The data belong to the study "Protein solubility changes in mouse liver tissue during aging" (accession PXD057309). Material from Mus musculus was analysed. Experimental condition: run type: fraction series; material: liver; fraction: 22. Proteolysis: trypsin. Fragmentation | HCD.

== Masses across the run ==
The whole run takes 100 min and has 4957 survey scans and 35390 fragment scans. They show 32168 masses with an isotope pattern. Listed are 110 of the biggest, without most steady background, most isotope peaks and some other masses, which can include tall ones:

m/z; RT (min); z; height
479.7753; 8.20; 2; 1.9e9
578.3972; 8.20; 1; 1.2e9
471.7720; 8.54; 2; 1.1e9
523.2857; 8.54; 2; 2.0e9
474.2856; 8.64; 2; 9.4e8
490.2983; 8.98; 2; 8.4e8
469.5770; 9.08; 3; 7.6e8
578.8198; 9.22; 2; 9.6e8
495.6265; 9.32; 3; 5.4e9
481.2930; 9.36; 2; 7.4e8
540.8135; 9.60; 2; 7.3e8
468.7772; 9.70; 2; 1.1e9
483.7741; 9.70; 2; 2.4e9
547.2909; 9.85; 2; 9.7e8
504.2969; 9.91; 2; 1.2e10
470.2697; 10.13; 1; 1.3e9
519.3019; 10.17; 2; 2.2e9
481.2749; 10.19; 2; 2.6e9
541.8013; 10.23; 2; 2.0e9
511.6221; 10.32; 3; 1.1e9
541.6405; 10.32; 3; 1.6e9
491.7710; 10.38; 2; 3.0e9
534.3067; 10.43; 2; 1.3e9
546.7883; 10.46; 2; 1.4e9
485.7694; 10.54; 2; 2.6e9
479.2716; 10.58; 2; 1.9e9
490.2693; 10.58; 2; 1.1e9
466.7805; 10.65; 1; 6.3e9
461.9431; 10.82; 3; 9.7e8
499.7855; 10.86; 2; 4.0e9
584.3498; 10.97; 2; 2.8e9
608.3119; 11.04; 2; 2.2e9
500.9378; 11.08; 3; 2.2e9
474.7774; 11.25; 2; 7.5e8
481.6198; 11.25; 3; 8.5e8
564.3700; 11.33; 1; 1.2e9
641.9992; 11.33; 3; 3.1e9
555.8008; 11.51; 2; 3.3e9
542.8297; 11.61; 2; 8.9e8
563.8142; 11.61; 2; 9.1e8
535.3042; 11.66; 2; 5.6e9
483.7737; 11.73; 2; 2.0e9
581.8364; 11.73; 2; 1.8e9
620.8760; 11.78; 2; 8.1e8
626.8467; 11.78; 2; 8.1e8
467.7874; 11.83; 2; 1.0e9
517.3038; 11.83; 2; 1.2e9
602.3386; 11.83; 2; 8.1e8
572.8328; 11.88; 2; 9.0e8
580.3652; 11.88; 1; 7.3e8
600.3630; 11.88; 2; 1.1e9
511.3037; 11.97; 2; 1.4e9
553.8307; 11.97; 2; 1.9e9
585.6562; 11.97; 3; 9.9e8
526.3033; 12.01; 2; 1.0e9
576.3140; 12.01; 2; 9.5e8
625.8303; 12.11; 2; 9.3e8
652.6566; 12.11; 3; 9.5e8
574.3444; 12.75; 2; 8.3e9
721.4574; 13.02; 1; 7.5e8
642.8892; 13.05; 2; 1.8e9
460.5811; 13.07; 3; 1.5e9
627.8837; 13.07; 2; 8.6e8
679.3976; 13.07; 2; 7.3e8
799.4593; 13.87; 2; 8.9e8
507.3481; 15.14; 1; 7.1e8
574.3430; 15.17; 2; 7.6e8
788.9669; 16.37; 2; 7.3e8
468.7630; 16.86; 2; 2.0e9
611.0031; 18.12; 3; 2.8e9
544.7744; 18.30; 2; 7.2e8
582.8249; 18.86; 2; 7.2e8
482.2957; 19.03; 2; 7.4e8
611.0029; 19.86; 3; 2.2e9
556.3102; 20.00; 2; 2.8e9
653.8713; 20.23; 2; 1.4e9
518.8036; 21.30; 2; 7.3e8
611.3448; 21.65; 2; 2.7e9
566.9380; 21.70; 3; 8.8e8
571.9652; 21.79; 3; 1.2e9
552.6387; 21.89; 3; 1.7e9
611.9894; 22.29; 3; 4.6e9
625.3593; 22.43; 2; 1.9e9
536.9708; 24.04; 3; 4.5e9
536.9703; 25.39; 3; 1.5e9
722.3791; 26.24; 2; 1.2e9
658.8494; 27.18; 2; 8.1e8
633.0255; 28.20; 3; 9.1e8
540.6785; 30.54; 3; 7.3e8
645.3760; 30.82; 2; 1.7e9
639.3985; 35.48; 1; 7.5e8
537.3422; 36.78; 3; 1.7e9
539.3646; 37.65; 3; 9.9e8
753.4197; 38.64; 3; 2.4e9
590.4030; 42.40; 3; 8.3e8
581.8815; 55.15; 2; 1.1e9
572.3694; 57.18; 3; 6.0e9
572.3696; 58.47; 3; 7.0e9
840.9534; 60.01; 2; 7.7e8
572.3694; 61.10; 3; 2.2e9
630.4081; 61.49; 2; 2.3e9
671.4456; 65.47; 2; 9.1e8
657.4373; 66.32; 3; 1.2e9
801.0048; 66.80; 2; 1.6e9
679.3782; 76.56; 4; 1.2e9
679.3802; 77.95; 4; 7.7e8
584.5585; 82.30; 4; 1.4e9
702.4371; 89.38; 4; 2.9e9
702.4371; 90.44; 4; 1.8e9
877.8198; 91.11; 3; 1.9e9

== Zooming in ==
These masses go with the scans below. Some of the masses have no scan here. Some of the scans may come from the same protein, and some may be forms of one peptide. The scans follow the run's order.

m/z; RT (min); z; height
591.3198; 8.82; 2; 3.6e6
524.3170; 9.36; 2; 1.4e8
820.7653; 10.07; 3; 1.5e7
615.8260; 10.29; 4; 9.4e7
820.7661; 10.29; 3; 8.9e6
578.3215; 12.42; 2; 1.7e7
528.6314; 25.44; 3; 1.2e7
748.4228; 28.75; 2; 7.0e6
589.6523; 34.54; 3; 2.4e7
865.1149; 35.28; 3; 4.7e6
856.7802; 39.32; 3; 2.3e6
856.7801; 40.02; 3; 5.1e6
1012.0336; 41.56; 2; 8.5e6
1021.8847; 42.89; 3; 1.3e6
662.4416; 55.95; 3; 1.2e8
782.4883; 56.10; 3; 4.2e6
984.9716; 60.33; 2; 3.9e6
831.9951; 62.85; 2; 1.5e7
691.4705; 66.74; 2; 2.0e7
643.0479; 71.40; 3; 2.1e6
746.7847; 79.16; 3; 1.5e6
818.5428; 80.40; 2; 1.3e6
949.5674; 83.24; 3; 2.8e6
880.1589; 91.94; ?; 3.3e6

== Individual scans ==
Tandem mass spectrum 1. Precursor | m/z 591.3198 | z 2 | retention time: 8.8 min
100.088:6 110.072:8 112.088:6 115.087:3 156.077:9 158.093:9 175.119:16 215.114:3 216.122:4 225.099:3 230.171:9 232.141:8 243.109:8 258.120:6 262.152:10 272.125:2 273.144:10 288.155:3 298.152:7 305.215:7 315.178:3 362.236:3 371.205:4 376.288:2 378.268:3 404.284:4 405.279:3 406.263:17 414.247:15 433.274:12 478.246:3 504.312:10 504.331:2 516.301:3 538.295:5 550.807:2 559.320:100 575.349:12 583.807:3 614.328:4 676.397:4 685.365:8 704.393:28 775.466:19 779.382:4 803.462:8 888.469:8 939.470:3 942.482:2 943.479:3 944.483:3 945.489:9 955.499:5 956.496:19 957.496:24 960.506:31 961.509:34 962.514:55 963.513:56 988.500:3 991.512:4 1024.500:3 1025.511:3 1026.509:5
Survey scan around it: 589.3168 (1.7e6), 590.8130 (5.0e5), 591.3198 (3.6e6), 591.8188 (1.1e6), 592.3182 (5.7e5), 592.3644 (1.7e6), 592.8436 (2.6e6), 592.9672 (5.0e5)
Assignment: [TMTpro]-QAAEVM[Oxidation]GR (0.99)
From: Stalled ribosome sensor GCN1 (Gcn1, E9PVA8)
Marked peaks:
* 175.119 = y1
* 232.141 = y2
* 478.246 = y4
* 433.274 = b1
* 504.312 = b2
* 575.349 = b3
* 704.393 = b4
* 803.462 = b5
* 158.093 = y1-NH3
* 215.114 = y2-NH3
* 315.178 = y3-CH4SO
* 414.247 = y4-CH4SO
* 614.328 = y6-CH4SO
* 685.365 = y7-CH4SO
* 405.279 = a1
* 676.397 = a4
* 775.466 = a5
* 559.320 = prec-CH4SO^2+
* 112.088 = imm(R-NH3)
* 305.215 = tag ion

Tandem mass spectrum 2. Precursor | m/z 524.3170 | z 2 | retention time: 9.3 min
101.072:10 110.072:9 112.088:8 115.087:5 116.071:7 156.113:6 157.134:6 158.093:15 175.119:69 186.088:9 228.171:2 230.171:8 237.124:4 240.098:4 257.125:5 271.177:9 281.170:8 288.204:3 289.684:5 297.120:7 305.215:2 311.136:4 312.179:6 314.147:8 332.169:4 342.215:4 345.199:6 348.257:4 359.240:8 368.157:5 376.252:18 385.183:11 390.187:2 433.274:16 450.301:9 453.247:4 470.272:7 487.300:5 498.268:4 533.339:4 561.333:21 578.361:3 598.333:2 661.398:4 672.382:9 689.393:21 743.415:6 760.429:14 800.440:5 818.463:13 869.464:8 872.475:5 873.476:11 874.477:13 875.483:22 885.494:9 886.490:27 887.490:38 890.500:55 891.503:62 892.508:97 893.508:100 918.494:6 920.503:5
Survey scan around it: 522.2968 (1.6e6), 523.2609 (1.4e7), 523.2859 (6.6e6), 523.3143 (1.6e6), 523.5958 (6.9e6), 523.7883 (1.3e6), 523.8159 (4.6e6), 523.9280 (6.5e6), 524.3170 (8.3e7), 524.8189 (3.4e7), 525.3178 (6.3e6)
Assignment: [TMTpro]-AGQQALR (0.99)
From: Stalled ribosome sensor GCN1 (Gcn1, E9PVA8)
Marked peaks:
* 175.119 = y1
* 288.204 = y2
* 359.240 = y3
* 487.300 = y4
* 672.382 = y6
* 376.252 = b1
* 433.274 = b2
* 561.333 = b3
* 689.393 = b4
* 760.429 = b5
* 158.093 = y1-NH3
* 271.177 = y2-NH3
* 342.215 = y3-NH3
* 470.272 = y4-NH3
* 598.333 = y5-NH3
* 348.257 = a1
* 533.339 = a3
* 661.398 = a4
* 314.147 = int GQQ
* 385.183 = int GQQA
* 101.072 = imm(Q)
* 112.088 = imm(R-NH3)
* 305.215 = tag ion

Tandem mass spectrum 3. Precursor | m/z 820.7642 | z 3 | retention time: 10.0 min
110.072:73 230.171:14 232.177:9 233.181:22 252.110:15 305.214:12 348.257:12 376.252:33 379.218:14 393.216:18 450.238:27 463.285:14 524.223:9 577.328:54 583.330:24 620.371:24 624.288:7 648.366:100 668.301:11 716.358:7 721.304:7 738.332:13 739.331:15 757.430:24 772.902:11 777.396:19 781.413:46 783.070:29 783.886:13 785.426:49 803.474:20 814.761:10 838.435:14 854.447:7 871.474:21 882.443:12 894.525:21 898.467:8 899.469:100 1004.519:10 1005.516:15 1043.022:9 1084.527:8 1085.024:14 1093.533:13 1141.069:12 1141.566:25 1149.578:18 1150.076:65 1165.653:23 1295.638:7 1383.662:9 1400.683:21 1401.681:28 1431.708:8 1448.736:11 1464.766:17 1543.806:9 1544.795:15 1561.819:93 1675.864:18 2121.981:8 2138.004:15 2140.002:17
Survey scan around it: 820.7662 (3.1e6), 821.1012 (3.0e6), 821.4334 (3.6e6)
Assignment: [TMTpro]-ASNAHNPPSDRDK[TMTpro]ESNI (0.99)
From: Monocarboxylate transporter 2 (Slc16a7, O70451)
Marked peaks:
* 894.525 = y5
* 1165.653 = y7
* 583.330 = y7^2+
* 1464.766 = y10
* 1561.819 = y11
* 781.413 = y11^2+
* 1675.864 = y12
* 838.435 = y12^2+
* 1043.022 = y16^2+
* 376.252 = b1
* 463.285 = b2
* 577.328 = b3
* 648.366 = b4
* 785.426 = b5
* 393.216 = b5^2+
* 899.469 = b6
* 450.238 = b6^2+
* 1295.638 = b10
* 783.886 = b12^2+
* 1543.806 = y11-H2O
* 1544.795 = y11-NH3
* 772.902 = y11-NH3^2+
* 882.443 = b6-NH3
* 348.257 = a1
* 620.371 = a4
* 757.430 = a5
* 871.474 = a6
* 814.761 = prec-H2O^3+
* 252.110 = int HN
* 668.301 = int PPSDRD
* 110.072 = imm(H)
* 305.214 = tag ion

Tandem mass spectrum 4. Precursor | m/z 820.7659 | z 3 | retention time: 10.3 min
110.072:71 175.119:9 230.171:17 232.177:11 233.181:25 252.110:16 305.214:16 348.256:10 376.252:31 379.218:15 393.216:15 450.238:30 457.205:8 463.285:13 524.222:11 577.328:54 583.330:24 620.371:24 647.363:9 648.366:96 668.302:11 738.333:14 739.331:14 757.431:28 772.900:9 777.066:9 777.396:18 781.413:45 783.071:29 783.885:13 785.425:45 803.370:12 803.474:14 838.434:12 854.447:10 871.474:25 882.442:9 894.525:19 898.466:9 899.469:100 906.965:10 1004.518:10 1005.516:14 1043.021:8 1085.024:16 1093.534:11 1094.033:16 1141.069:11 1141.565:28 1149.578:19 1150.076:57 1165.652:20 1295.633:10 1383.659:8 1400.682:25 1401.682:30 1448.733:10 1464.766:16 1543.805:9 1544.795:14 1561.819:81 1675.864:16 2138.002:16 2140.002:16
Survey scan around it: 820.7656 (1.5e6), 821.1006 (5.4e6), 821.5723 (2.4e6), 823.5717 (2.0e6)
The same precursor as scan 3 and at about the same time. Shared peaks include scan 3's y7, y7^2+, y10, y11, y11^2+, y12, y12^2+ and y16^2+.
Assignment: [TMTpro]-ASNAHNPPSDRDK[TMTpro]ESNI (0.99)
From: Monocarboxylate transporter 2 (Slc16a7, O70451)
Marked peaks:
* 894.525 = y5
* 1165.652 = y7
* 583.330 = y7^2+
* 1464.766 = y10
* 1561.819 = y11
* 781.413 = y11^2+
* 1675.864 = y12
* 838.434 = y12^2+
* 906.965 = y13^2+
* 1043.021 = y16^2+
* 376.252 = b1
* 463.285 = b2
* 577.328 = b3
* 648.366 = b4
* 785.425 = b5
* 393.216 = b5^2+
* 899.469 = b6
* 450.238 = b6^2+
* 1295.633 = b10
* 783.885 = b12^2+
* 1543.805 = y11-H2O
* 1544.795 = y11-NH3
* 772.900 = y11-NH3^2+
* 882.442 = b6-NH3
* 348.256 = a1
* 620.371 = a4
* 757.431 = a5
* 871.474 = a6
* 252.110 = int HN
* 668.302 = int PPSDRD
* 110.072 = imm(H)
* 305.214 = tag ion

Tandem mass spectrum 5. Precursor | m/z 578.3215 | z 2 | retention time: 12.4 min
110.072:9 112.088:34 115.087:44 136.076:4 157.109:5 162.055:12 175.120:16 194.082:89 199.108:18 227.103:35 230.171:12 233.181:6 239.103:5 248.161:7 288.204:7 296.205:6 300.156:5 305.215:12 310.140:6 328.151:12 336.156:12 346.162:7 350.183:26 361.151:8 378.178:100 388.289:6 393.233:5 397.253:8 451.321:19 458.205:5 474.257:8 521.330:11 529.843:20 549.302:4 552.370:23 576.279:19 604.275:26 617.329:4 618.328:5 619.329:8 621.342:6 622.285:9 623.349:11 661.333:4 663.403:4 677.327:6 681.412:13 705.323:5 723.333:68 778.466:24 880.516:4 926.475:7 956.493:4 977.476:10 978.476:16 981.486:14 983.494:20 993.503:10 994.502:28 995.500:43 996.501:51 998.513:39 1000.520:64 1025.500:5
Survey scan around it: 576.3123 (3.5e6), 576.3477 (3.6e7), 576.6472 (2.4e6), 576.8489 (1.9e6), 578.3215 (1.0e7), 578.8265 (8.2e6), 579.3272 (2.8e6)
Assignment: [Acetyl]-IATM[Oxidation]ETK[TMTpro] (0.25) / other (0.75)
From: MKIAA0187 protein (Bms1, Q6ZQH0), if the peptide is right
Marked peaks:
* 451.321 = y1
* 552.370 = y2
* 681.412 = y3
* 1000.520 = y6
* 604.275 = b5
* 705.323 = b6
* 663.403 = y3-H2O
* 983.494 = y6-NH3
* 305.215 = tag ion

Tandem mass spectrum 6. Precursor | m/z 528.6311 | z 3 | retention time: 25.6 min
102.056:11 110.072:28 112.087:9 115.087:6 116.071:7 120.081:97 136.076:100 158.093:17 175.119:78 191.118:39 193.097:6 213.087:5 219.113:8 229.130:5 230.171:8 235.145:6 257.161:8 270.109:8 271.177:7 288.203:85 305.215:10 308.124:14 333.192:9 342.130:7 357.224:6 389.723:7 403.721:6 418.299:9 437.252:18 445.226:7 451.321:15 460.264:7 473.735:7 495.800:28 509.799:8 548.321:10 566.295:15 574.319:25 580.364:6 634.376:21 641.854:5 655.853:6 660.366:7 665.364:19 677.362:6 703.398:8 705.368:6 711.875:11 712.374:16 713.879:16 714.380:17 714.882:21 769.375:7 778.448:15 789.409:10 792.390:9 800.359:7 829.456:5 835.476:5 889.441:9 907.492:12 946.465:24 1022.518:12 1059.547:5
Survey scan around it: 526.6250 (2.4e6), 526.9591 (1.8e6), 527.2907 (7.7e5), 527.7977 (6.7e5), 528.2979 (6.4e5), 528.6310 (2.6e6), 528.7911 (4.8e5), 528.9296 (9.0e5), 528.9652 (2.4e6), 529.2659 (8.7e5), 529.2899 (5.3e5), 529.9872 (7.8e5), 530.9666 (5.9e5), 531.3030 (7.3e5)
Assignment: [TMTpro]-TRDELVEYVR (0.99)
From: Coiled-coil domain-containing protein 91 (Ccdc91, Q9D8L5)
Marked peaks:
* 175.119 = y1
* 437.252 = y3
* 566.295 = y4
* 665.364 = y5
* 778.448 = y6
* 389.723 = y6^2+
* 907.492 = y7
* 1022.518 = y8
* 403.721 = b4^2+
* 460.264 = b5^2+
* 509.799 = b6^2+
* 574.319 = b7^2+
* 655.853 = b8^2+
* 158.093 = y1-NH3
* 257.161 = y2-NH3
* 660.366 = b3-NH3
* 789.409 = b4-NH3
* 102.056 = imm(E)
* 112.087 = imm(R-NH3)
* 136.076 = imm(Y)
* 305.215 = tag ion

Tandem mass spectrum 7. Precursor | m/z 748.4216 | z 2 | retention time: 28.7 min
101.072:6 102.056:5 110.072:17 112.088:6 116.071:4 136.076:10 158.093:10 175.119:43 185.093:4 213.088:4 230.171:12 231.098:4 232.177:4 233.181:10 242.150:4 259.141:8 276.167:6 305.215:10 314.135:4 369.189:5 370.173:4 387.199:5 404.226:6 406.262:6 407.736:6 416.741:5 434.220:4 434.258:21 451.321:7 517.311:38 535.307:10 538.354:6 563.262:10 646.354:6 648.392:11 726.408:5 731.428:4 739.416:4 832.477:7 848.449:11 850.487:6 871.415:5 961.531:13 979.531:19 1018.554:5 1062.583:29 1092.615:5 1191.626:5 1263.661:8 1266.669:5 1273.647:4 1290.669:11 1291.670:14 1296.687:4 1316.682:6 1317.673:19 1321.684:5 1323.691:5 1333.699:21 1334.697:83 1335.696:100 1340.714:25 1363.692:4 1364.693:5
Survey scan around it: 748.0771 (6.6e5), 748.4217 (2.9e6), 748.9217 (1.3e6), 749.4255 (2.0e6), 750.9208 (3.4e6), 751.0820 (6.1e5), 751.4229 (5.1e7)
Assignment: [TMTpro]-ETLTTELQTR (0.99)
From: Polycomb protein Suz12 (Suz12, Q80U70)
Marked peaks:
* 175.119 = y1
* 276.167 = y2
* 404.226 = y3
* 517.311 = y4
* 646.354 = y5
* 848.449 = y7
* 961.531 = y8
* 1062.583 = y9
* 434.258 = b1
* 535.307 = b2
* 648.392 = b3
* 850.487 = b5
* 979.531 = b6
* 1092.615 = b7
* 158.093 = y1-NH3
* 259.141 = y2-NH3
* 387.199 = y3-NH3
* 731.428 = b4-H2O
* 832.477 = b5-H2O
* 406.262 = a1
* 739.416 = prec-H2O^2+
* 101.072 = imm(Q)
* 102.056 = imm(E)
* 112.088 = imm(R-NH3)
* 305.215 = tag ion

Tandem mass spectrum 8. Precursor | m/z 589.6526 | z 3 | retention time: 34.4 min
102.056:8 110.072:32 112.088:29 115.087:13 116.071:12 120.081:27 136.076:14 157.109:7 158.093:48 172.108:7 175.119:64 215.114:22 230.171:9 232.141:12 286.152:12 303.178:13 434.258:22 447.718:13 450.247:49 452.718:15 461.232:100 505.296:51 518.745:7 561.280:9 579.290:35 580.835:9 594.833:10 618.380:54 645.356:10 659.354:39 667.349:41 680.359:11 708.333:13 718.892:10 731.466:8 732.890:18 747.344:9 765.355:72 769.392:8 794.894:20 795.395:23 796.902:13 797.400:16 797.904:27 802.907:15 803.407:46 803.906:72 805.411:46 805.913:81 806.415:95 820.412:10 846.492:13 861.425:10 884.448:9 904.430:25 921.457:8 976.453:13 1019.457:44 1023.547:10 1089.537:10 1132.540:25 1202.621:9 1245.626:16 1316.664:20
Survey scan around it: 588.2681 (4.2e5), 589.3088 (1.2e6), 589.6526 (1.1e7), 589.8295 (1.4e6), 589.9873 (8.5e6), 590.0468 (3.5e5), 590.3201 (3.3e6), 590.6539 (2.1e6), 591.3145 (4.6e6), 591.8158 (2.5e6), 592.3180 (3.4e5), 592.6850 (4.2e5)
Assignment: [TMTpro]-EALIDRGEEFAGR (0.99)
From: Cytochrome P450 2C29 (Cyp2c29, Q64458)
Marked peaks:
* 175.119 = y1
* 232.141 = y2
* 303.178 = y3
* 450.247 = y4
* 579.290 = y5
* 708.333 = y6
* 765.355 = y7
* 921.457 = y8
* 461.232 = y8^2+
* 518.745 = y9^2+
* 667.349 = y12^2+
* 434.258 = b1
* 505.296 = b2
* 618.380 = b3
* 731.466 = b4
* 846.492 = b5
* 594.833 = b8^2+
* 659.354 = b9^2+
* 732.890 = b10^2+
* 157.109 = y1-H2O
* 158.093 = y1-NH3
* 215.114 = y2-NH3
* 286.152 = y3-NH3
* 561.280 = y5-H2O
* 747.344 = y7-H2O
* 904.430 = y8-NH3
* 452.718 = y8-NH3^2+
* 1019.457 = y9-NH3
* 1132.540 = y10-NH3
* 1245.626 = y11-NH3
* 1316.664 = y12-NH3
* 102.056 = imm(E)
* 112.088 = imm(R-NH3)
* 120.081 = imm(F)

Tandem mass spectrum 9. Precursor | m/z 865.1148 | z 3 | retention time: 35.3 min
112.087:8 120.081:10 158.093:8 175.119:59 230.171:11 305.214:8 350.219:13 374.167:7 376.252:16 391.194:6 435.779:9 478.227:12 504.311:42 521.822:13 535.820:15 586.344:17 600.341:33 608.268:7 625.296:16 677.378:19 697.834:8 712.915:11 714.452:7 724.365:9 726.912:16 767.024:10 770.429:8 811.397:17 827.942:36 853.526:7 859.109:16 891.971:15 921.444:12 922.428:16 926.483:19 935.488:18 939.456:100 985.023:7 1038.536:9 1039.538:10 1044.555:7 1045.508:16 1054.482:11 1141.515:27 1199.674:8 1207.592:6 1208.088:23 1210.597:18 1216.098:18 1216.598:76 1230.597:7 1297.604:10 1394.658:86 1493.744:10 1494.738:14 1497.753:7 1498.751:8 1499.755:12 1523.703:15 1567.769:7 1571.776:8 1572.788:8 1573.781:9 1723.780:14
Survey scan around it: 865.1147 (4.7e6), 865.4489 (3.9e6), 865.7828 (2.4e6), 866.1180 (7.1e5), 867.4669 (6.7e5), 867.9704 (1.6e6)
Assignment: [TMTpro]-AQPLRAEEPGVSDQSVFSSER (0.99)
From: Lamina-associated polypeptide 2, isoforms alpha/zeta (Tmpo, Q61033)
Marked peaks:
* 175.119 = y1
* 391.194 = y3
* 478.227 = y4
* 625.296 = y5
* 724.365 = y6
* 811.397 = y7
* 939.456 = y8
* 1054.482 = y9
* 1141.515 = y10
* 1297.604 = y12
* 1394.658 = y13
* 697.834 = y13^2+
* 1523.703 = y14
* 1723.780 = y16
* 1045.508 = y19^2+
* 376.252 = b1
* 504.311 = b2
* 714.452 = b4
* 435.779 = b5^2+
* 535.820 = b7^2+
* 1199.674 = b8
* 600.341 = b8^2+
* 677.378 = b10^2+
* 726.912 = b11^2+
* 770.429 = b12^2+
* 827.942 = b13^2+
* 891.971 = b14^2+
* 935.488 = b15^2+
* 985.023 = b16^2+
* 158.093 = y1-NH3
* 374.167 = y3-NH3
* 608.268 = y5-NH3
* 921.444 = y8-H2O
* 922.428 = y8-NH3
* 853.526 = b5-NH3
* 926.483 = b15-H2O^2+
* 859.109 = prec-H2O^3+
* 112.087 = imm(R-NH3)
* 120.081 = imm(F)
* 305.214 = tag ion

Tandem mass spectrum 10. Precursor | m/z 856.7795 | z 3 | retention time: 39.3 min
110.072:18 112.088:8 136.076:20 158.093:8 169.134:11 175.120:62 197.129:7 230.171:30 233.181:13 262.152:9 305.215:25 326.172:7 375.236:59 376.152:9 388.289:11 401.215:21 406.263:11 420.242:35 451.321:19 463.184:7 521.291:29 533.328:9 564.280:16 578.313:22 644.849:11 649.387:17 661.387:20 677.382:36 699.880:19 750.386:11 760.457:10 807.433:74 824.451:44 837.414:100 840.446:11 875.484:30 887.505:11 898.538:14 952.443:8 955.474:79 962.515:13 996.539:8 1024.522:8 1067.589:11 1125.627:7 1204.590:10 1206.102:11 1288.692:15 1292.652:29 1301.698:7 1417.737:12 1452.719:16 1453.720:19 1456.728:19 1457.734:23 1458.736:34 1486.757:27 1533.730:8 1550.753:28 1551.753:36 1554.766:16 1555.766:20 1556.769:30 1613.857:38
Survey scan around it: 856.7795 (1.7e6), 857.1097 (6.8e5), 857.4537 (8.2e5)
Assignment: [TMTpro]-TDGVYDPVEYEK[TMTpro]YPER (0.99)
From: Alpha-aminoadipic semialdehyde synthase, mitochondrial (Aass, Q99K67)
Marked peaks:
* 175.120 = y1
* 401.215 = y3
* 564.280 = y4
* 1125.627 = y6
* 1288.692 = y7
* 644.849 = y7^2+
* 1417.737 = y8
* 1613.857 = y10
* 807.433 = y10^2+
* 1024.522 = y14^2+
* 406.263 = b1
* 521.291 = b2
* 578.313 = b3
* 677.382 = b4
* 840.446 = b5
* 955.474 = b6
* 158.093 = y1-NH3
* 750.386 = y9-NH3^2+
* 649.387 = a4
* 326.172 = int PVE
* 376.152 = int YDP
* 112.088 = imm(R-NH3)
* 136.076 = imm(Y)
* 305.215 = tag ion

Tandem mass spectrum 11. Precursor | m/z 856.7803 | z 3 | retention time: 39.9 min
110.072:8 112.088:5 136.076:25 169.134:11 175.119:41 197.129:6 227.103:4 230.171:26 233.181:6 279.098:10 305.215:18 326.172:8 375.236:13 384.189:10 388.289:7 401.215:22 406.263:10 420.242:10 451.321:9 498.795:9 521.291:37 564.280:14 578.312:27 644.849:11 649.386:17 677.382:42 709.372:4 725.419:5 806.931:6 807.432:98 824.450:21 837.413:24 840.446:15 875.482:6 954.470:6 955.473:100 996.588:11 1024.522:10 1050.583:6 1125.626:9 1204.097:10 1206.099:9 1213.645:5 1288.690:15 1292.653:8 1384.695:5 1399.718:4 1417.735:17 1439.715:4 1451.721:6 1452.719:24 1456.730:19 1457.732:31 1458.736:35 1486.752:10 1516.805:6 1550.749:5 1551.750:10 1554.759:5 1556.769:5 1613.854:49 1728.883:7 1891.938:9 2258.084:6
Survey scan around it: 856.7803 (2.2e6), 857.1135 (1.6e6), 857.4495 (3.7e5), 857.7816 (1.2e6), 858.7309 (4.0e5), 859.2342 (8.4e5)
Same precursor as scan 10. The peaks in common include scan 10's y4, y6, y7, y7^2+, y8, y10, y10^2+ and y14^2+.
Assignment: [TMTpro]-TDGVYDPVEYEK[TMTpro]YPER (0.99)
From: Alpha-aminoadipic semialdehyde synthase, mitochondrial (Aass, Q99K67)
Marked peaks:
* 175.119 = y1
* 401.215 = y3
* 564.280 = y4
* 996.588 = y5
* 498.795 = y5^2+
* 1125.626 = y6
* 1288.690 = y7
* 644.849 = y7^2+
* 1417.735 = y8
* 709.372 = y8^2+
* 1516.805 = y9
* 1613.854 = y10
* 807.432 = y10^2+
* 1728.883 = y11
* 1891.938 = y12
* 1024.522 = y14^2+
* 406.263 = b1
* 521.291 = b2
* 578.312 = b3
* 677.382 = b4
* 840.446 = b5
* 955.473 = b6
* 384.189 = y3-NH3
* 1399.718 = y8-H2O
* 649.386 = a4
* 169.134 = int PV-CO
* 197.129 = int PV
* 227.103 = int PE
* 279.098 = int YD
* 326.172 = int PVE
* 725.419 = int YEK[TMTpro]
* 1050.583 = int PVEYEK[TMTpro]
* 112.088 = imm(R-NH3)
* 136.076 = imm(Y)
* 305.215 = tag ion

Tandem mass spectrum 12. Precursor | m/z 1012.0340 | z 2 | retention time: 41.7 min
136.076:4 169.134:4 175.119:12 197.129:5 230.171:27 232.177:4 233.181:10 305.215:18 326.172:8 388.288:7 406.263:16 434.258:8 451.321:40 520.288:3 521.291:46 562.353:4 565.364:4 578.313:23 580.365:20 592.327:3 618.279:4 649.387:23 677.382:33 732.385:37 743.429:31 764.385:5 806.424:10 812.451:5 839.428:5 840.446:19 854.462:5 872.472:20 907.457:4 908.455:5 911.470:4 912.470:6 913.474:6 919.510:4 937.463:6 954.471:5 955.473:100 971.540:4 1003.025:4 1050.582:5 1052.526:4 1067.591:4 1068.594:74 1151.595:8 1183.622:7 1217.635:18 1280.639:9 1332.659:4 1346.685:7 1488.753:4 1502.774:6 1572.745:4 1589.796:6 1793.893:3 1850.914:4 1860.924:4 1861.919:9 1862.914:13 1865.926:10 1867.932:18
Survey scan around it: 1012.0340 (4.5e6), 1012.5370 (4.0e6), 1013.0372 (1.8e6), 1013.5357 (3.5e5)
Compared with scan 10, the neutral mass is about 545.26 Da lighter. Shared peaks include scan 10's b1, b2, b3, b4, b5 and b6. Shifted by that mass: scan 10's y6 to 580.365 (y2 here), y7 to 743.429 (y3 here), y8 to 872.472 (y4 here), y10 to 1068.594 (y6 here).
Assignment: [TMTpro]-TDGVYDPVEYEK[TMTpro] (0.99)
From: Alpha-aminoadipic semialdehyde synthase, mitochondrial (Aass, Q99K67)
Marked peaks:
* 451.321 = y1
* 580.365 = y2
* 743.429 = y3
* 872.472 = y4
* 971.540 = y5
* 1068.594 = y6
* 1183.622 = y7
* 1346.685 = y8
* 1502.774 = y10
* 406.263 = b1
* 521.291 = b2
* 578.313 = b3
* 677.382 = b4
* 840.446 = b5
* 955.473 = b6
* 1052.526 = b7
* 1151.595 = b8
* 1280.639 = b9
* 1572.745 = b11
* 562.353 = y2-H2O
* 854.462 = y4-H2O
* 1050.582 = y6-H2O
* 937.463 = b6-H2O
* 649.387 = a4
* 812.451 = a5
* 1003.025 = prec-H2O^2+
* 169.134 = int PV-CO
* 197.129 = int PV
* 326.172 = int PVE
* 618.279 = int PVEYE
* 136.076 = imm(Y)
* 305.215 = tag ion

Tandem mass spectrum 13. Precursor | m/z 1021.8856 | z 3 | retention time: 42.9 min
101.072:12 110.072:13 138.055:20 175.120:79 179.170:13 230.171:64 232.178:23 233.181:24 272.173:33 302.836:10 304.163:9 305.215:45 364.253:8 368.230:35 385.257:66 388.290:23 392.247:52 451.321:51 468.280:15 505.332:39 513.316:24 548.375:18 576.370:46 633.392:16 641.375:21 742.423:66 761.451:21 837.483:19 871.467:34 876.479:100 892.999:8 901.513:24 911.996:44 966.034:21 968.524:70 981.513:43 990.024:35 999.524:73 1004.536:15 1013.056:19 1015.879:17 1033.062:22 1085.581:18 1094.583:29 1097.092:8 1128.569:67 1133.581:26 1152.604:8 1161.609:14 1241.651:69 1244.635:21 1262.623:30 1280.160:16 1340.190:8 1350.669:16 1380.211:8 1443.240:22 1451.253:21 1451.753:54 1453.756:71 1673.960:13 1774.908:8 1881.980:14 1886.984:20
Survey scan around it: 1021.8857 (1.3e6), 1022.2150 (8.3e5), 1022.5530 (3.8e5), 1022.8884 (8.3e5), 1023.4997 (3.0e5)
Assignment: [TMTpro]-SLAGQDQEEQK[TMTpro]LEQETQQPLR (0.99)
From: Nestin (Nes, Q6P5H2)
Marked peaks:
* 175.120 = y1
* 385.257 = y3
* 513.316 = y4
* 641.375 = y5
* 742.423 = y6
* 871.467 = y7
* 999.524 = y8
* 1128.569 = y9
* 1241.651 = y10
* 1673.960 = y11
* 837.483 = y11^2+
* 901.513 = y12^2+
* 966.034 = y13^2+
* 1094.583 = y15^2+
* 1244.635 = y18^2+
* 1280.160 = y19^2+
* 392.247 = b1
* 505.332 = b2
* 576.370 = b3
* 633.392 = b4
* 761.451 = b5
* 876.479 = b6
* 1004.536 = b7
* 1133.581 = b8
* 1262.623 = b9
* 911.996 = b11^2+
* 1033.062 = b13^2+
* 1097.092 = b14^2+
* 1161.609 = b15^2+
* 1340.190 = b18^2+
* 368.230 = y3-NH3
* 981.513 = y8-H2O
* 892.999 = y12-NH3^2+
* 1085.581 = y15-H2O^2+
* 1152.604 = b15-H2O^2+
* 1380.211 = b19-NH3^2+
* 364.253 = a1
* 548.375 = a3
* 1015.879 = prec-H2O^3+
* 101.072 = imm(Q)
* 305.215 = tag ion

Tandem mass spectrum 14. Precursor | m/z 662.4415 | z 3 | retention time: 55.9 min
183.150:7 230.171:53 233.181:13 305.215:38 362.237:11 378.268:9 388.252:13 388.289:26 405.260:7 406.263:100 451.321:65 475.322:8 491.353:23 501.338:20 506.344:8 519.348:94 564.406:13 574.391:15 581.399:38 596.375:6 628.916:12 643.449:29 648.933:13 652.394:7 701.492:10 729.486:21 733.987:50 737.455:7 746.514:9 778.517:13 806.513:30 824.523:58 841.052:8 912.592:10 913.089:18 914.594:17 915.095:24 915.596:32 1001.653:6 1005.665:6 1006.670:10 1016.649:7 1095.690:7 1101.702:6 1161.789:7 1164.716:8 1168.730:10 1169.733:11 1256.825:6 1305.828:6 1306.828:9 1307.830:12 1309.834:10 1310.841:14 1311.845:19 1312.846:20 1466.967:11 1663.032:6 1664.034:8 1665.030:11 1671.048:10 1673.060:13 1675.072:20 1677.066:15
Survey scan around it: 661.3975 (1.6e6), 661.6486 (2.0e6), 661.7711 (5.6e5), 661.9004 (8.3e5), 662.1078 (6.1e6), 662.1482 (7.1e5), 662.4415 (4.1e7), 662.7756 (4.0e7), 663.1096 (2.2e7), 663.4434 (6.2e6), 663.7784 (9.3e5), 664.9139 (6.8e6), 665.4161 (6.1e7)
Assignment: [TMTpro]-TIPIK[TMTpro]YPLK[TMTpro] (0.99)
From: Isoleucine--tRNA ligase, cytoplasmic (Iars1, Q8BU30)
Marked peaks:
* 451.321 = y1
* 564.406 = y2
* 824.523 = y4
* 1256.825 = y5
* 628.916 = y5^2+
* 1466.967 = y7
* 733.987 = y7^2+
* 406.263 = b1
* 519.348 = b2
* 729.486 = b4
* 1161.789 = b5
* 581.399 = b5^2+
* 643.449 = y3-H2O
* 806.513 = y4-H2O
* 501.338 = b2-H2O
* 1307.830 = b6-NH3
* 378.268 = a1
* 491.353 = a2
* 701.492 = a4
* 596.375 = int K[TMTpro]Y
* 1016.649 = int PIK[TMTpro]YPL
* 305.215 = tag ion

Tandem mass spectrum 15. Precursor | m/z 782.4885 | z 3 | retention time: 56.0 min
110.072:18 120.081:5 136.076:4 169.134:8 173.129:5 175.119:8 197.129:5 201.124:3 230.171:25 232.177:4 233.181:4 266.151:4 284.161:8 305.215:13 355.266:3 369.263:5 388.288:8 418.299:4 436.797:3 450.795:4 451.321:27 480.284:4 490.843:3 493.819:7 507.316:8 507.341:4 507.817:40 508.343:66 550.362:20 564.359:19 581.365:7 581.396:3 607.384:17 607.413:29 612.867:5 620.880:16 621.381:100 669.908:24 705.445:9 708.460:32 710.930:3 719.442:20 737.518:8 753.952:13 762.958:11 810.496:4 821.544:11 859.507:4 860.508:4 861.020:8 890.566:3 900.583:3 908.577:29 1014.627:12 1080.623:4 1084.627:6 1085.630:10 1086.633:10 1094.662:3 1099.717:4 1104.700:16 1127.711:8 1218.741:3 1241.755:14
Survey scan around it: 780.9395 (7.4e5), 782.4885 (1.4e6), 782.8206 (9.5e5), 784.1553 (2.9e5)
Assignment: [TMTpro]-K[TMTpro]YNINPVSLTVGK[TMTpro] (0.99)
From: Alpha-aminoadipic semialdehyde synthase, mitochondrial (Aass, Q99K67)
Marked peaks:
* 451.321 = y1
* 508.343 = y2
* 607.413 = y3
* 708.460 = y4
* 821.544 = y5
* 908.577 = y6
* 1104.700 = y8
* 1218.741 = y9
* 737.518 = b1
* 369.263 = b1^2+
* 900.583 = b2
* 450.795 = b2^2+
* 1014.627 = b3
* 507.817 = b3^2+
* 1127.711 = b4
* 564.359 = b4^2+
* 1241.755 = b5
* 621.381 = b5^2+
* 669.908 = b6^2+
* 719.442 = b7^2+
* 762.958 = b8^2+
* 890.566 = y6-H2O
* 612.867 = b5-NH3^2+
* 710.930 = b7-NH3^2+
* 753.952 = b8-H2O^2+
* 810.496 = b9-H2O^2+
* 861.020 = b10-H2O^2+
* 1099.717 = a4
* 169.134 = int PV-CO
* 173.129 = int SL-CO
* 197.129 = int PV
* 201.124 = int SL
* 266.151 = int PVS-H2O
* 284.161 = int PVS
* 136.076 = imm(Y)
* 305.215 = tag ion

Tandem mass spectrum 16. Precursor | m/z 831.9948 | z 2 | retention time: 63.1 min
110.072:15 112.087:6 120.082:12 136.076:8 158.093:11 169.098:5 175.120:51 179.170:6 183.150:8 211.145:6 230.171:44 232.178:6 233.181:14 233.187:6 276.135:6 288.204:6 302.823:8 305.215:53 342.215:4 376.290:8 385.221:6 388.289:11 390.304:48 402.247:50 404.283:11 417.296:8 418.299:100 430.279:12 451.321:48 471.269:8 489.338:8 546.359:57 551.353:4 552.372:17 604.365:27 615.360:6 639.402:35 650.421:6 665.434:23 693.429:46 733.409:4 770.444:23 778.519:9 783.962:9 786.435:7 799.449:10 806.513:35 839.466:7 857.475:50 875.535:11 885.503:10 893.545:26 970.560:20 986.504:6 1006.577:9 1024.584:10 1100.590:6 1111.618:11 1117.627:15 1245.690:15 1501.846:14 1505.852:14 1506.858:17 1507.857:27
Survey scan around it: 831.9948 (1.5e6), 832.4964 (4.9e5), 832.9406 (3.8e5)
Assignment: [TMTpro]-IQFLSMSTK[TMTpro] (0.99)
From: Alpha-aminoadipic semialdehyde synthase, mitochondrial (Aass, Q99K67)
Marked peaks:
* 451.321 = y1
* 552.372 = y2
* 639.402 = y3
* 770.444 = y4
* 857.475 = y5
* 970.560 = y6
* 1117.627 = y7
* 1245.690 = y8
* 418.299 = b1
* 546.359 = b2
* 693.429 = b3
* 806.513 = b4
* 893.545 = b5
* 1024.584 = b6
* 1111.618 = b7
* 839.466 = y5-H2O
* 875.535 = b5-H2O
* 1006.577 = b6-H2O
* 390.304 = a1
* 665.434 = a3
* 778.519 = a4
* 276.135 = int QF
* 120.082 = imm(F)
* 305.215 = tag ion

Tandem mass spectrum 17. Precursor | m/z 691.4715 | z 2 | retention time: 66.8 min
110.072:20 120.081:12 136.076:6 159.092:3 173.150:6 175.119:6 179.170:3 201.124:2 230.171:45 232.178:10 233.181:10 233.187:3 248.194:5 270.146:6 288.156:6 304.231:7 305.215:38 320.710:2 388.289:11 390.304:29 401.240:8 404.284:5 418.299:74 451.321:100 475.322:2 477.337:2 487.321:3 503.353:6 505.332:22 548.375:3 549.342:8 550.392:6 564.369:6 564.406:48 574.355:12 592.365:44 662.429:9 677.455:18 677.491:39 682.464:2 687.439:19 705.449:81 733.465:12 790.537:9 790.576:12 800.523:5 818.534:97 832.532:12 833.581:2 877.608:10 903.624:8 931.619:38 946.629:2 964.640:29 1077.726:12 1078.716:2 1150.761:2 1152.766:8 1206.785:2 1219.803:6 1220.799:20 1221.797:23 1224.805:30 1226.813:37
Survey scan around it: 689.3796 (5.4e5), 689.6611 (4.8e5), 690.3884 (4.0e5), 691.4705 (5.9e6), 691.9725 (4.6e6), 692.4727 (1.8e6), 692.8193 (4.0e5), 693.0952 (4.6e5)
Assignment: [TMTpro]-LSSLLIK[TMTpro] (0.65) / [TMTpro]-LSSLIIK[TMTpro] (0.20) / other (0.15)
Mass alone cannot separate the I and L versions.
From: Stalled ribosome sensor GCN1 (Gcn1, E9PVA8) (or a close relative)
Marked peaks (best match):
* 451.321 = y1
* 564.406 = y2
* 677.491 = y3
* 790.576 = y4
* 877.608 = y5
* 964.640 = y6
* 418.299 = b1
* 505.332 = b2
* 592.365 = b3
* 705.449 = b4
* 818.534 = b5
* 931.619 = b6
* 946.629 = y6-H2O
* 487.321 = b2-H2O
* 574.355 = b3-H2O
* 687.439 = b4-H2O
* 800.523 = b5-H2O
* 390.304 = a1
* 477.337 = a2
* 564.369 = a3
* 677.455 = a4
* 790.537 = a5
* 903.624 = a6
* 682.464 = prec-H2O^2+
* 201.124 = int SL
* 270.146 = int SSL-H2O
* 288.156 = int SSL
* 401.240 = int SSLL
* 305.215 = tag ion
Probably mixed in: [TMTpro]-LMLAVVK[TMTpro] [z=2] - b2 549.342, y2 550.392, b3 662.429, b4 733.465, b5 832.532, y5 833.581

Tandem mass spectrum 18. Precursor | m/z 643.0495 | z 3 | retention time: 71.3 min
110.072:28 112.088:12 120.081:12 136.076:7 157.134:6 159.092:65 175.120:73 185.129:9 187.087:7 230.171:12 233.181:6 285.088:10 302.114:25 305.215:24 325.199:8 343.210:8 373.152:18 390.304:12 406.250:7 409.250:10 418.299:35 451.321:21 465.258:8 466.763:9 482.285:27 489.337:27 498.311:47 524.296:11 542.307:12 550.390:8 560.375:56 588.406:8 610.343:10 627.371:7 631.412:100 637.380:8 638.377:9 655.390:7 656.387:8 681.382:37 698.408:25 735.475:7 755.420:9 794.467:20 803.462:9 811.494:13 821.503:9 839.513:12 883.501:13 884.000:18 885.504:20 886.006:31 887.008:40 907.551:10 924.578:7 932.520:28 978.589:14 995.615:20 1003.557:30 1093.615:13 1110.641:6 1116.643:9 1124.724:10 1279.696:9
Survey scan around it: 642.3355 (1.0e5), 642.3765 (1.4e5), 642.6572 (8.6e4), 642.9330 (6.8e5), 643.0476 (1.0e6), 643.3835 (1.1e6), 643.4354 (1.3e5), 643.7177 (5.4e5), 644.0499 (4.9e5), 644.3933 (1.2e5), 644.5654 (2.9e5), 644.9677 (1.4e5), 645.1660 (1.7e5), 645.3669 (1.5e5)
Assignment: [TMTpro]-LAAAWDALIAQPARR (0.99)
From: ADP-dependent glucokinase (Adpgk, Q8VDL4)
Marked peaks:
* 175.120 = y1
* 627.371 = y5
* 698.408 = y6
* 811.494 = y7
* 406.250 = y7^2+
* 924.578 = y8
* 995.615 = y9
* 498.311 = y9^2+
* 1110.641 = y10
* 755.420 = y14^2+
* 418.299 = b1
* 489.337 = b2
* 560.375 = b3
* 631.412 = b4
* 932.520 = b6
* 1003.557 = b7
* 1116.643 = b8
* 482.285 = y4-NH3
* 610.343 = y5-NH3
* 681.382 = y6-NH3
* 794.467 = y7-NH3
* 907.551 = y8-NH3
* 978.589 = y9-NH3
* 1093.615 = y10-NH3
* 1279.696 = y11-NH3
* 390.304 = a1
* 157.134 = int AL-CO
* 185.129 = int AL
* 302.114 = int WD
* 325.199 = int PAR
* 373.152 = int AWD
* 112.088 = imm(R-NH3)
* 159.092 = imm(W)
* 305.215 = tag ion

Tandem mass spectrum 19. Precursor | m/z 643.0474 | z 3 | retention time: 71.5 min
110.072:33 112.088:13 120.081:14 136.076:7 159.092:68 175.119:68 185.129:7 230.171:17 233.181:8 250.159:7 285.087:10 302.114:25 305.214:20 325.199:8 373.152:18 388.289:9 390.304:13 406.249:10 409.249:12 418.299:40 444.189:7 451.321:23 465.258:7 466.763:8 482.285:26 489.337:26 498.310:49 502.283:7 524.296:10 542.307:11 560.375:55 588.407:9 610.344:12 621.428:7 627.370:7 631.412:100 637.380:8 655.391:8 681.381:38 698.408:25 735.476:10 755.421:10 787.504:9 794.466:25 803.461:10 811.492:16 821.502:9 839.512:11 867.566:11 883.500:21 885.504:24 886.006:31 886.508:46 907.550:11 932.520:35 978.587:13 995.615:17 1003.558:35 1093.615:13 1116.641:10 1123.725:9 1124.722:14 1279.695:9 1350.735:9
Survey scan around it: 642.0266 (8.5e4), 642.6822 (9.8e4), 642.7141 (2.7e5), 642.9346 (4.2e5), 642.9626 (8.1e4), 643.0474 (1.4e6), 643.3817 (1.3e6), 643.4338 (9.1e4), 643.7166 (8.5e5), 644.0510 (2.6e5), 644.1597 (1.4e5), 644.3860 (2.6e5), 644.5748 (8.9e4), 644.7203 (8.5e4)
Same precursor as scan 18 and at about the same time. Shared peaks include scan 18's y1, y5, y6, y7, y7^2+, y9, y9^2+ and y14^2+.
Assignment: [TMTpro]-LAAAWDALIAQPARR (0.99)
From: ADP-dependent glucokinase (Adpgk, Q8VDL4)
Marked peaks:
* 175.119 = y1
* 250.159 = y4^2+
* 627.370 = y5
* 698.408 = y6
* 811.492 = y7
* 406.249 = y7^2+
* 995.615 = y9
* 498.310 = y9^2+
* 755.421 = y14^2+
* 418.299 = b1
* 489.337 = b2
* 560.375 = b3
* 631.412 = b4
* 932.520 = b6
* 1003.558 = b7
* 1116.641 = b8
* 482.285 = y4-NH3
* 610.344 = y5-NH3
* 681.381 = y6-NH3
* 794.466 = y7-NH3
* 907.550 = y8-NH3
* 978.587 = y9-NH3
* 1093.615 = y10-NH3
* 1279.695 = y11-NH3
* 1350.735 = y12-NH3
* 390.304 = a1
* 185.129 = int AL
* 302.114 = int WD
* 325.199 = int PAR
* 373.152 = int AWD
* 444.189 = int AAWD
* 112.088 = imm(R-NH3)
* 159.092 = imm(W)
* 305.214 = tag ion

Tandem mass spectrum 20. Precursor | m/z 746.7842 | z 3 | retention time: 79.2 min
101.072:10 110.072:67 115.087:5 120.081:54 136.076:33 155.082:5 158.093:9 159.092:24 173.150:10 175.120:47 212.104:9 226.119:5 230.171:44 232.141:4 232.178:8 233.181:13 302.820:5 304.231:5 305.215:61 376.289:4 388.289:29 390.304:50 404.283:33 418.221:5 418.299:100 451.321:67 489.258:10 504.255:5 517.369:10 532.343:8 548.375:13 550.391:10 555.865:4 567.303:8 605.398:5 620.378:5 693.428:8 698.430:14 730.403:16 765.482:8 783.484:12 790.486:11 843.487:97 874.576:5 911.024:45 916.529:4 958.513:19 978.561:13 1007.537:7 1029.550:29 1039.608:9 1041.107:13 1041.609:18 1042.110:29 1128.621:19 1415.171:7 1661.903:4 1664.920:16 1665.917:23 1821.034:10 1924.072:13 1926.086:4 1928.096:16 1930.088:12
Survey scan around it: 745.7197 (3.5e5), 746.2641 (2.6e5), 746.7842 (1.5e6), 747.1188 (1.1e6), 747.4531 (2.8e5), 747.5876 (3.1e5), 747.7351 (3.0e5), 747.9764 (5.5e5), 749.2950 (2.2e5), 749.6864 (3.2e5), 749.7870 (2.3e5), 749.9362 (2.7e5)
Assignment: [TMTpro]-LPYK[TMTpro]VADIGLAAWGR (0.99)
From: Adenosylhomocysteinase (Ahcy, P50247)
Marked peaks:
* 175.120 = y1
* 232.141 = y2
* 418.221 = y3
* 489.258 = y4
* 730.403 = y7
* 843.487 = y8
* 958.513 = y9
* 1029.550 = y10
* 1128.621 = y11
* 1821.034 = y14
* 911.024 = y14^2+
* 418.299 = b1
* 555.865 = b4^2+
* 605.398 = b5^2+
* 698.430 = b7^2+
* 783.484 = b9^2+
* 158.093 = y1-NH3
* 390.304 = a1
* 693.428 = int PYK[TMTpro]
* 978.561 = int PYK[TMTpro]VAD
* 136.076 = imm(Y)
* 159.092 = imm(W)
* 305.215 = tag ion

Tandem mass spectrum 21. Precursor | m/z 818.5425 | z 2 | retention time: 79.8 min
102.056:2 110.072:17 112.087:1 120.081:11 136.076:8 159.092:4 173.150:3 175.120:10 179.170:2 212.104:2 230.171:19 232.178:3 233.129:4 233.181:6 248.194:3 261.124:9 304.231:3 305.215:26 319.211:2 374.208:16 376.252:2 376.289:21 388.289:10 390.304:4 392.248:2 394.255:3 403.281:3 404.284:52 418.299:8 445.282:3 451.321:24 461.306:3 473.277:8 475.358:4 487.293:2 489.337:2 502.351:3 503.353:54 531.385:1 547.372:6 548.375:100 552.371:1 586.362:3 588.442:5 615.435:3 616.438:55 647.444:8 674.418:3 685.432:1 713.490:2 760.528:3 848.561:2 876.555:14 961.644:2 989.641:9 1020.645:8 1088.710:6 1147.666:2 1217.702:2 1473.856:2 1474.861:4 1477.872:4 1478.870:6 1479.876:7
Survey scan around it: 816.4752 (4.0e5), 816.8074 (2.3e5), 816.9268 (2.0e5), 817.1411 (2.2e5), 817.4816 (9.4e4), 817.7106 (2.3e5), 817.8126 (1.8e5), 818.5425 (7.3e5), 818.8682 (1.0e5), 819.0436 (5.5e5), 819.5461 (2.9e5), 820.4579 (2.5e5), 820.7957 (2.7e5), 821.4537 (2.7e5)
Assignment: [TMTpro]-VVLPYLVPK[TMTpro] (0.99)
From: Stalled ribosome sensor GCN1 (Gcn1, E9PVA8)
Marked peaks:
* 451.321 = y1
* 548.375 = y2
* 647.444 = y3
* 760.528 = y4
* 1020.645 = y6
* 404.284 = b1
* 503.353 = b2
* 616.438 = b3
* 713.490 = b4
* 876.555 = b5
* 989.641 = b6
* 1088.710 = b7
* 376.289 = a1
* 475.358 = a2
* 588.442 = a3
* 848.561 = a5
* 961.644 = a6
* 233.129 = int PY-CO
* 261.124 = int PY
* 374.208 = int LPY
* 473.277 = int VLPY
* 487.293 = int LPYL
* 136.076 = imm(Y)
* 305.215 = tag ion

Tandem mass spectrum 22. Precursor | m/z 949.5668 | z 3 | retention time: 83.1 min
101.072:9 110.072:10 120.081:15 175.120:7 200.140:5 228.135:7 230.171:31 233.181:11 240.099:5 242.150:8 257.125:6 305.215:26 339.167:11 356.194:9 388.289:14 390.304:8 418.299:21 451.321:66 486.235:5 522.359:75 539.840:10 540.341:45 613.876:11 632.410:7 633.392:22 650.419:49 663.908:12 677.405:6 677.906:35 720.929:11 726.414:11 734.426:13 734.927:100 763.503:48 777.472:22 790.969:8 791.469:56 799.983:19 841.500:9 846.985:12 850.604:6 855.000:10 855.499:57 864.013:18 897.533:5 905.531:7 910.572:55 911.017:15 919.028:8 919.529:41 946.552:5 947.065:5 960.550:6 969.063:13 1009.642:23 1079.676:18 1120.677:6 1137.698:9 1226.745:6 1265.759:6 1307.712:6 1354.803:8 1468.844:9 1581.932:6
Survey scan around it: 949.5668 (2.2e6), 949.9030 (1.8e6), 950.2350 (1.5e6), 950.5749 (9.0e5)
Assignment: [TMTpro]-IK[TMTpro]NDFQNLQQVFLQAK[TMTpro] (0.99)
From: Collectin-12 (Colec12, Q8K4Q8)
Marked peaks:
* 451.321 = y1
* 522.359 = y2
* 650.419 = y3
* 763.503 = y4
* 910.572 = y5
* 1009.642 = y6
* 1137.698 = y7
* 1265.759 = y8
* 418.299 = b1
* 850.604 = b2
* 1079.676 = b4
* 540.341 = b4^2+
* 1226.745 = b5
* 613.876 = b5^2+
* 1354.803 = b6
* 677.906 = b6^2+
* 1468.844 = b7
* 734.927 = b7^2+
* 1581.932 = b8
* 791.469 = b8^2+
* 855.499 = b9^2+
* 919.529 = b10^2+
* 969.063 = b11^2+
* 632.410 = y3-H2O
* 1120.677 = y7-NH3
* 726.414 = b7-NH3^2+
* 846.985 = b9-NH3^2+
* 911.017 = b10-NH3^2+
* 960.550 = b11-NH3^2+
* 390.304 = a1
* 200.140 = int NL-CO
* 228.135 = int NL
* 242.150 = int LQ
* 257.125 = int QQ
* 356.194 = int QNL
* 101.072 = imm(Q)
* 120.081 = imm(F)
* 305.215 = tag ion

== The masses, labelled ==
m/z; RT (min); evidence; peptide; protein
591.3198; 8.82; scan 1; [TMTpro]-QAAEVM[Oxidation]GR; Gcn1
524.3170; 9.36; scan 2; [TMTpro]-AGQQALR; Gcn1
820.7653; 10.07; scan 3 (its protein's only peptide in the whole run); [TMTpro]-ASNAHNPPSDRDK[TMTpro]ESNI; Slc16a7 (rests on one peptide)
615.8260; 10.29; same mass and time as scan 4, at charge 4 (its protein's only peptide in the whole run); [TMTpro]-ASNAHNPPSDRDK[TMTpro]ESNI; Slc16a7 (rests on one peptide)
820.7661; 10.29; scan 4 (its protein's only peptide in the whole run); [TMTpro]-ASNAHNPPSDRDK[TMTpro]ESNI; Slc16a7 (rests on one peptide)
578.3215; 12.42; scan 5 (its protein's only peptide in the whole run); [Acetyl]-IATM[Oxidation]ETK[TMTpro] (only a guess); Bms1, if the peptide is right (rests on one peptide)
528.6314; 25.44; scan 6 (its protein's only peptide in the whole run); [TMTpro]-TRDELVEYVR; Ccdc91 (rests on one peptide)
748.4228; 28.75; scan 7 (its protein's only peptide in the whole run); [TMTpro]-ETLTTELQTR; Suz12 (rests on one peptide)
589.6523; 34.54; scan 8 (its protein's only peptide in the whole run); [TMTpro]-EALIDRGEEFAGR; Cyp2c29 (rests on one peptide)
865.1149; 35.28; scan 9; [TMTpro]-AQPLRAEEPGVSDQSVFSSER; Tmpo
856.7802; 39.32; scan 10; [TMTpro]-TDGVYDPVEYEK[TMTpro]YPER; Aass
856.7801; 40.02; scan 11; [TMTpro]-TDGVYDPVEYEK[TMTpro]YPER; Aass
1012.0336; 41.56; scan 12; [TMTpro]-TDGVYDPVEYEK[TMTpro]; Aass
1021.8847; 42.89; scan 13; [TMTpro]-SLAGQDQEEQK[TMTpro]LEQETQQPLR; Nes
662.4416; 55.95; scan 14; [TMTpro]-TIPIK[TMTpro]YPLK[TMTpro]; Iars1
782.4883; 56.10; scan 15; [TMTpro]-K[TMTpro]YNINPVSLTVGK[TMTpro]; Aass
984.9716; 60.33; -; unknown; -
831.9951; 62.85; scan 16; [TMTpro]-IQFLSMSTK[TMTpro]; Aass
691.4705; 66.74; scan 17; [TMTpro]-LSSLLIK[TMTpro] (I or L uncertain); Gcn1 (or a close relative)
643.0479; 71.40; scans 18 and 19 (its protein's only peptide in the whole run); [TMTpro]-LAAAWDALIAQPARR; Adpgk (rests on one peptide)
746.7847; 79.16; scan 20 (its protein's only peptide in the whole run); [TMTpro]-LPYK[TMTpro]VADIGLAAWGR; Ahcy (rests on one peptide)
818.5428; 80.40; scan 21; [TMTpro]-VVLPYLVPK[TMTpro]; Gcn1
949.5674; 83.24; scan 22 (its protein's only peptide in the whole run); [TMTpro]-IK[TMTpro]NDFQNLQQVFLQAK[TMTpro]; Colec12 (rests on one peptide)
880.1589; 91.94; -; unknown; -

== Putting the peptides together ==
- Scans 1, 2, 17 and 21: 4 peptides of Stalled ribosome sensor GCN1 (Gcn1, E9PVA8). These scans cover residues 1193-1200, 1557-1563, 2075-2083 and 2551-2557 of its 2671 residues. 1 of the peptides could also come from a close relative.
- Scans 10, 11, 12, 15 and 16: 4 peptides of Alpha-aminoadipic semialdehyde synthase, mitochondrial (Aass, Q99K67). These scans cover residues 275-290, 472-480 and 523-535 of its 926 residues.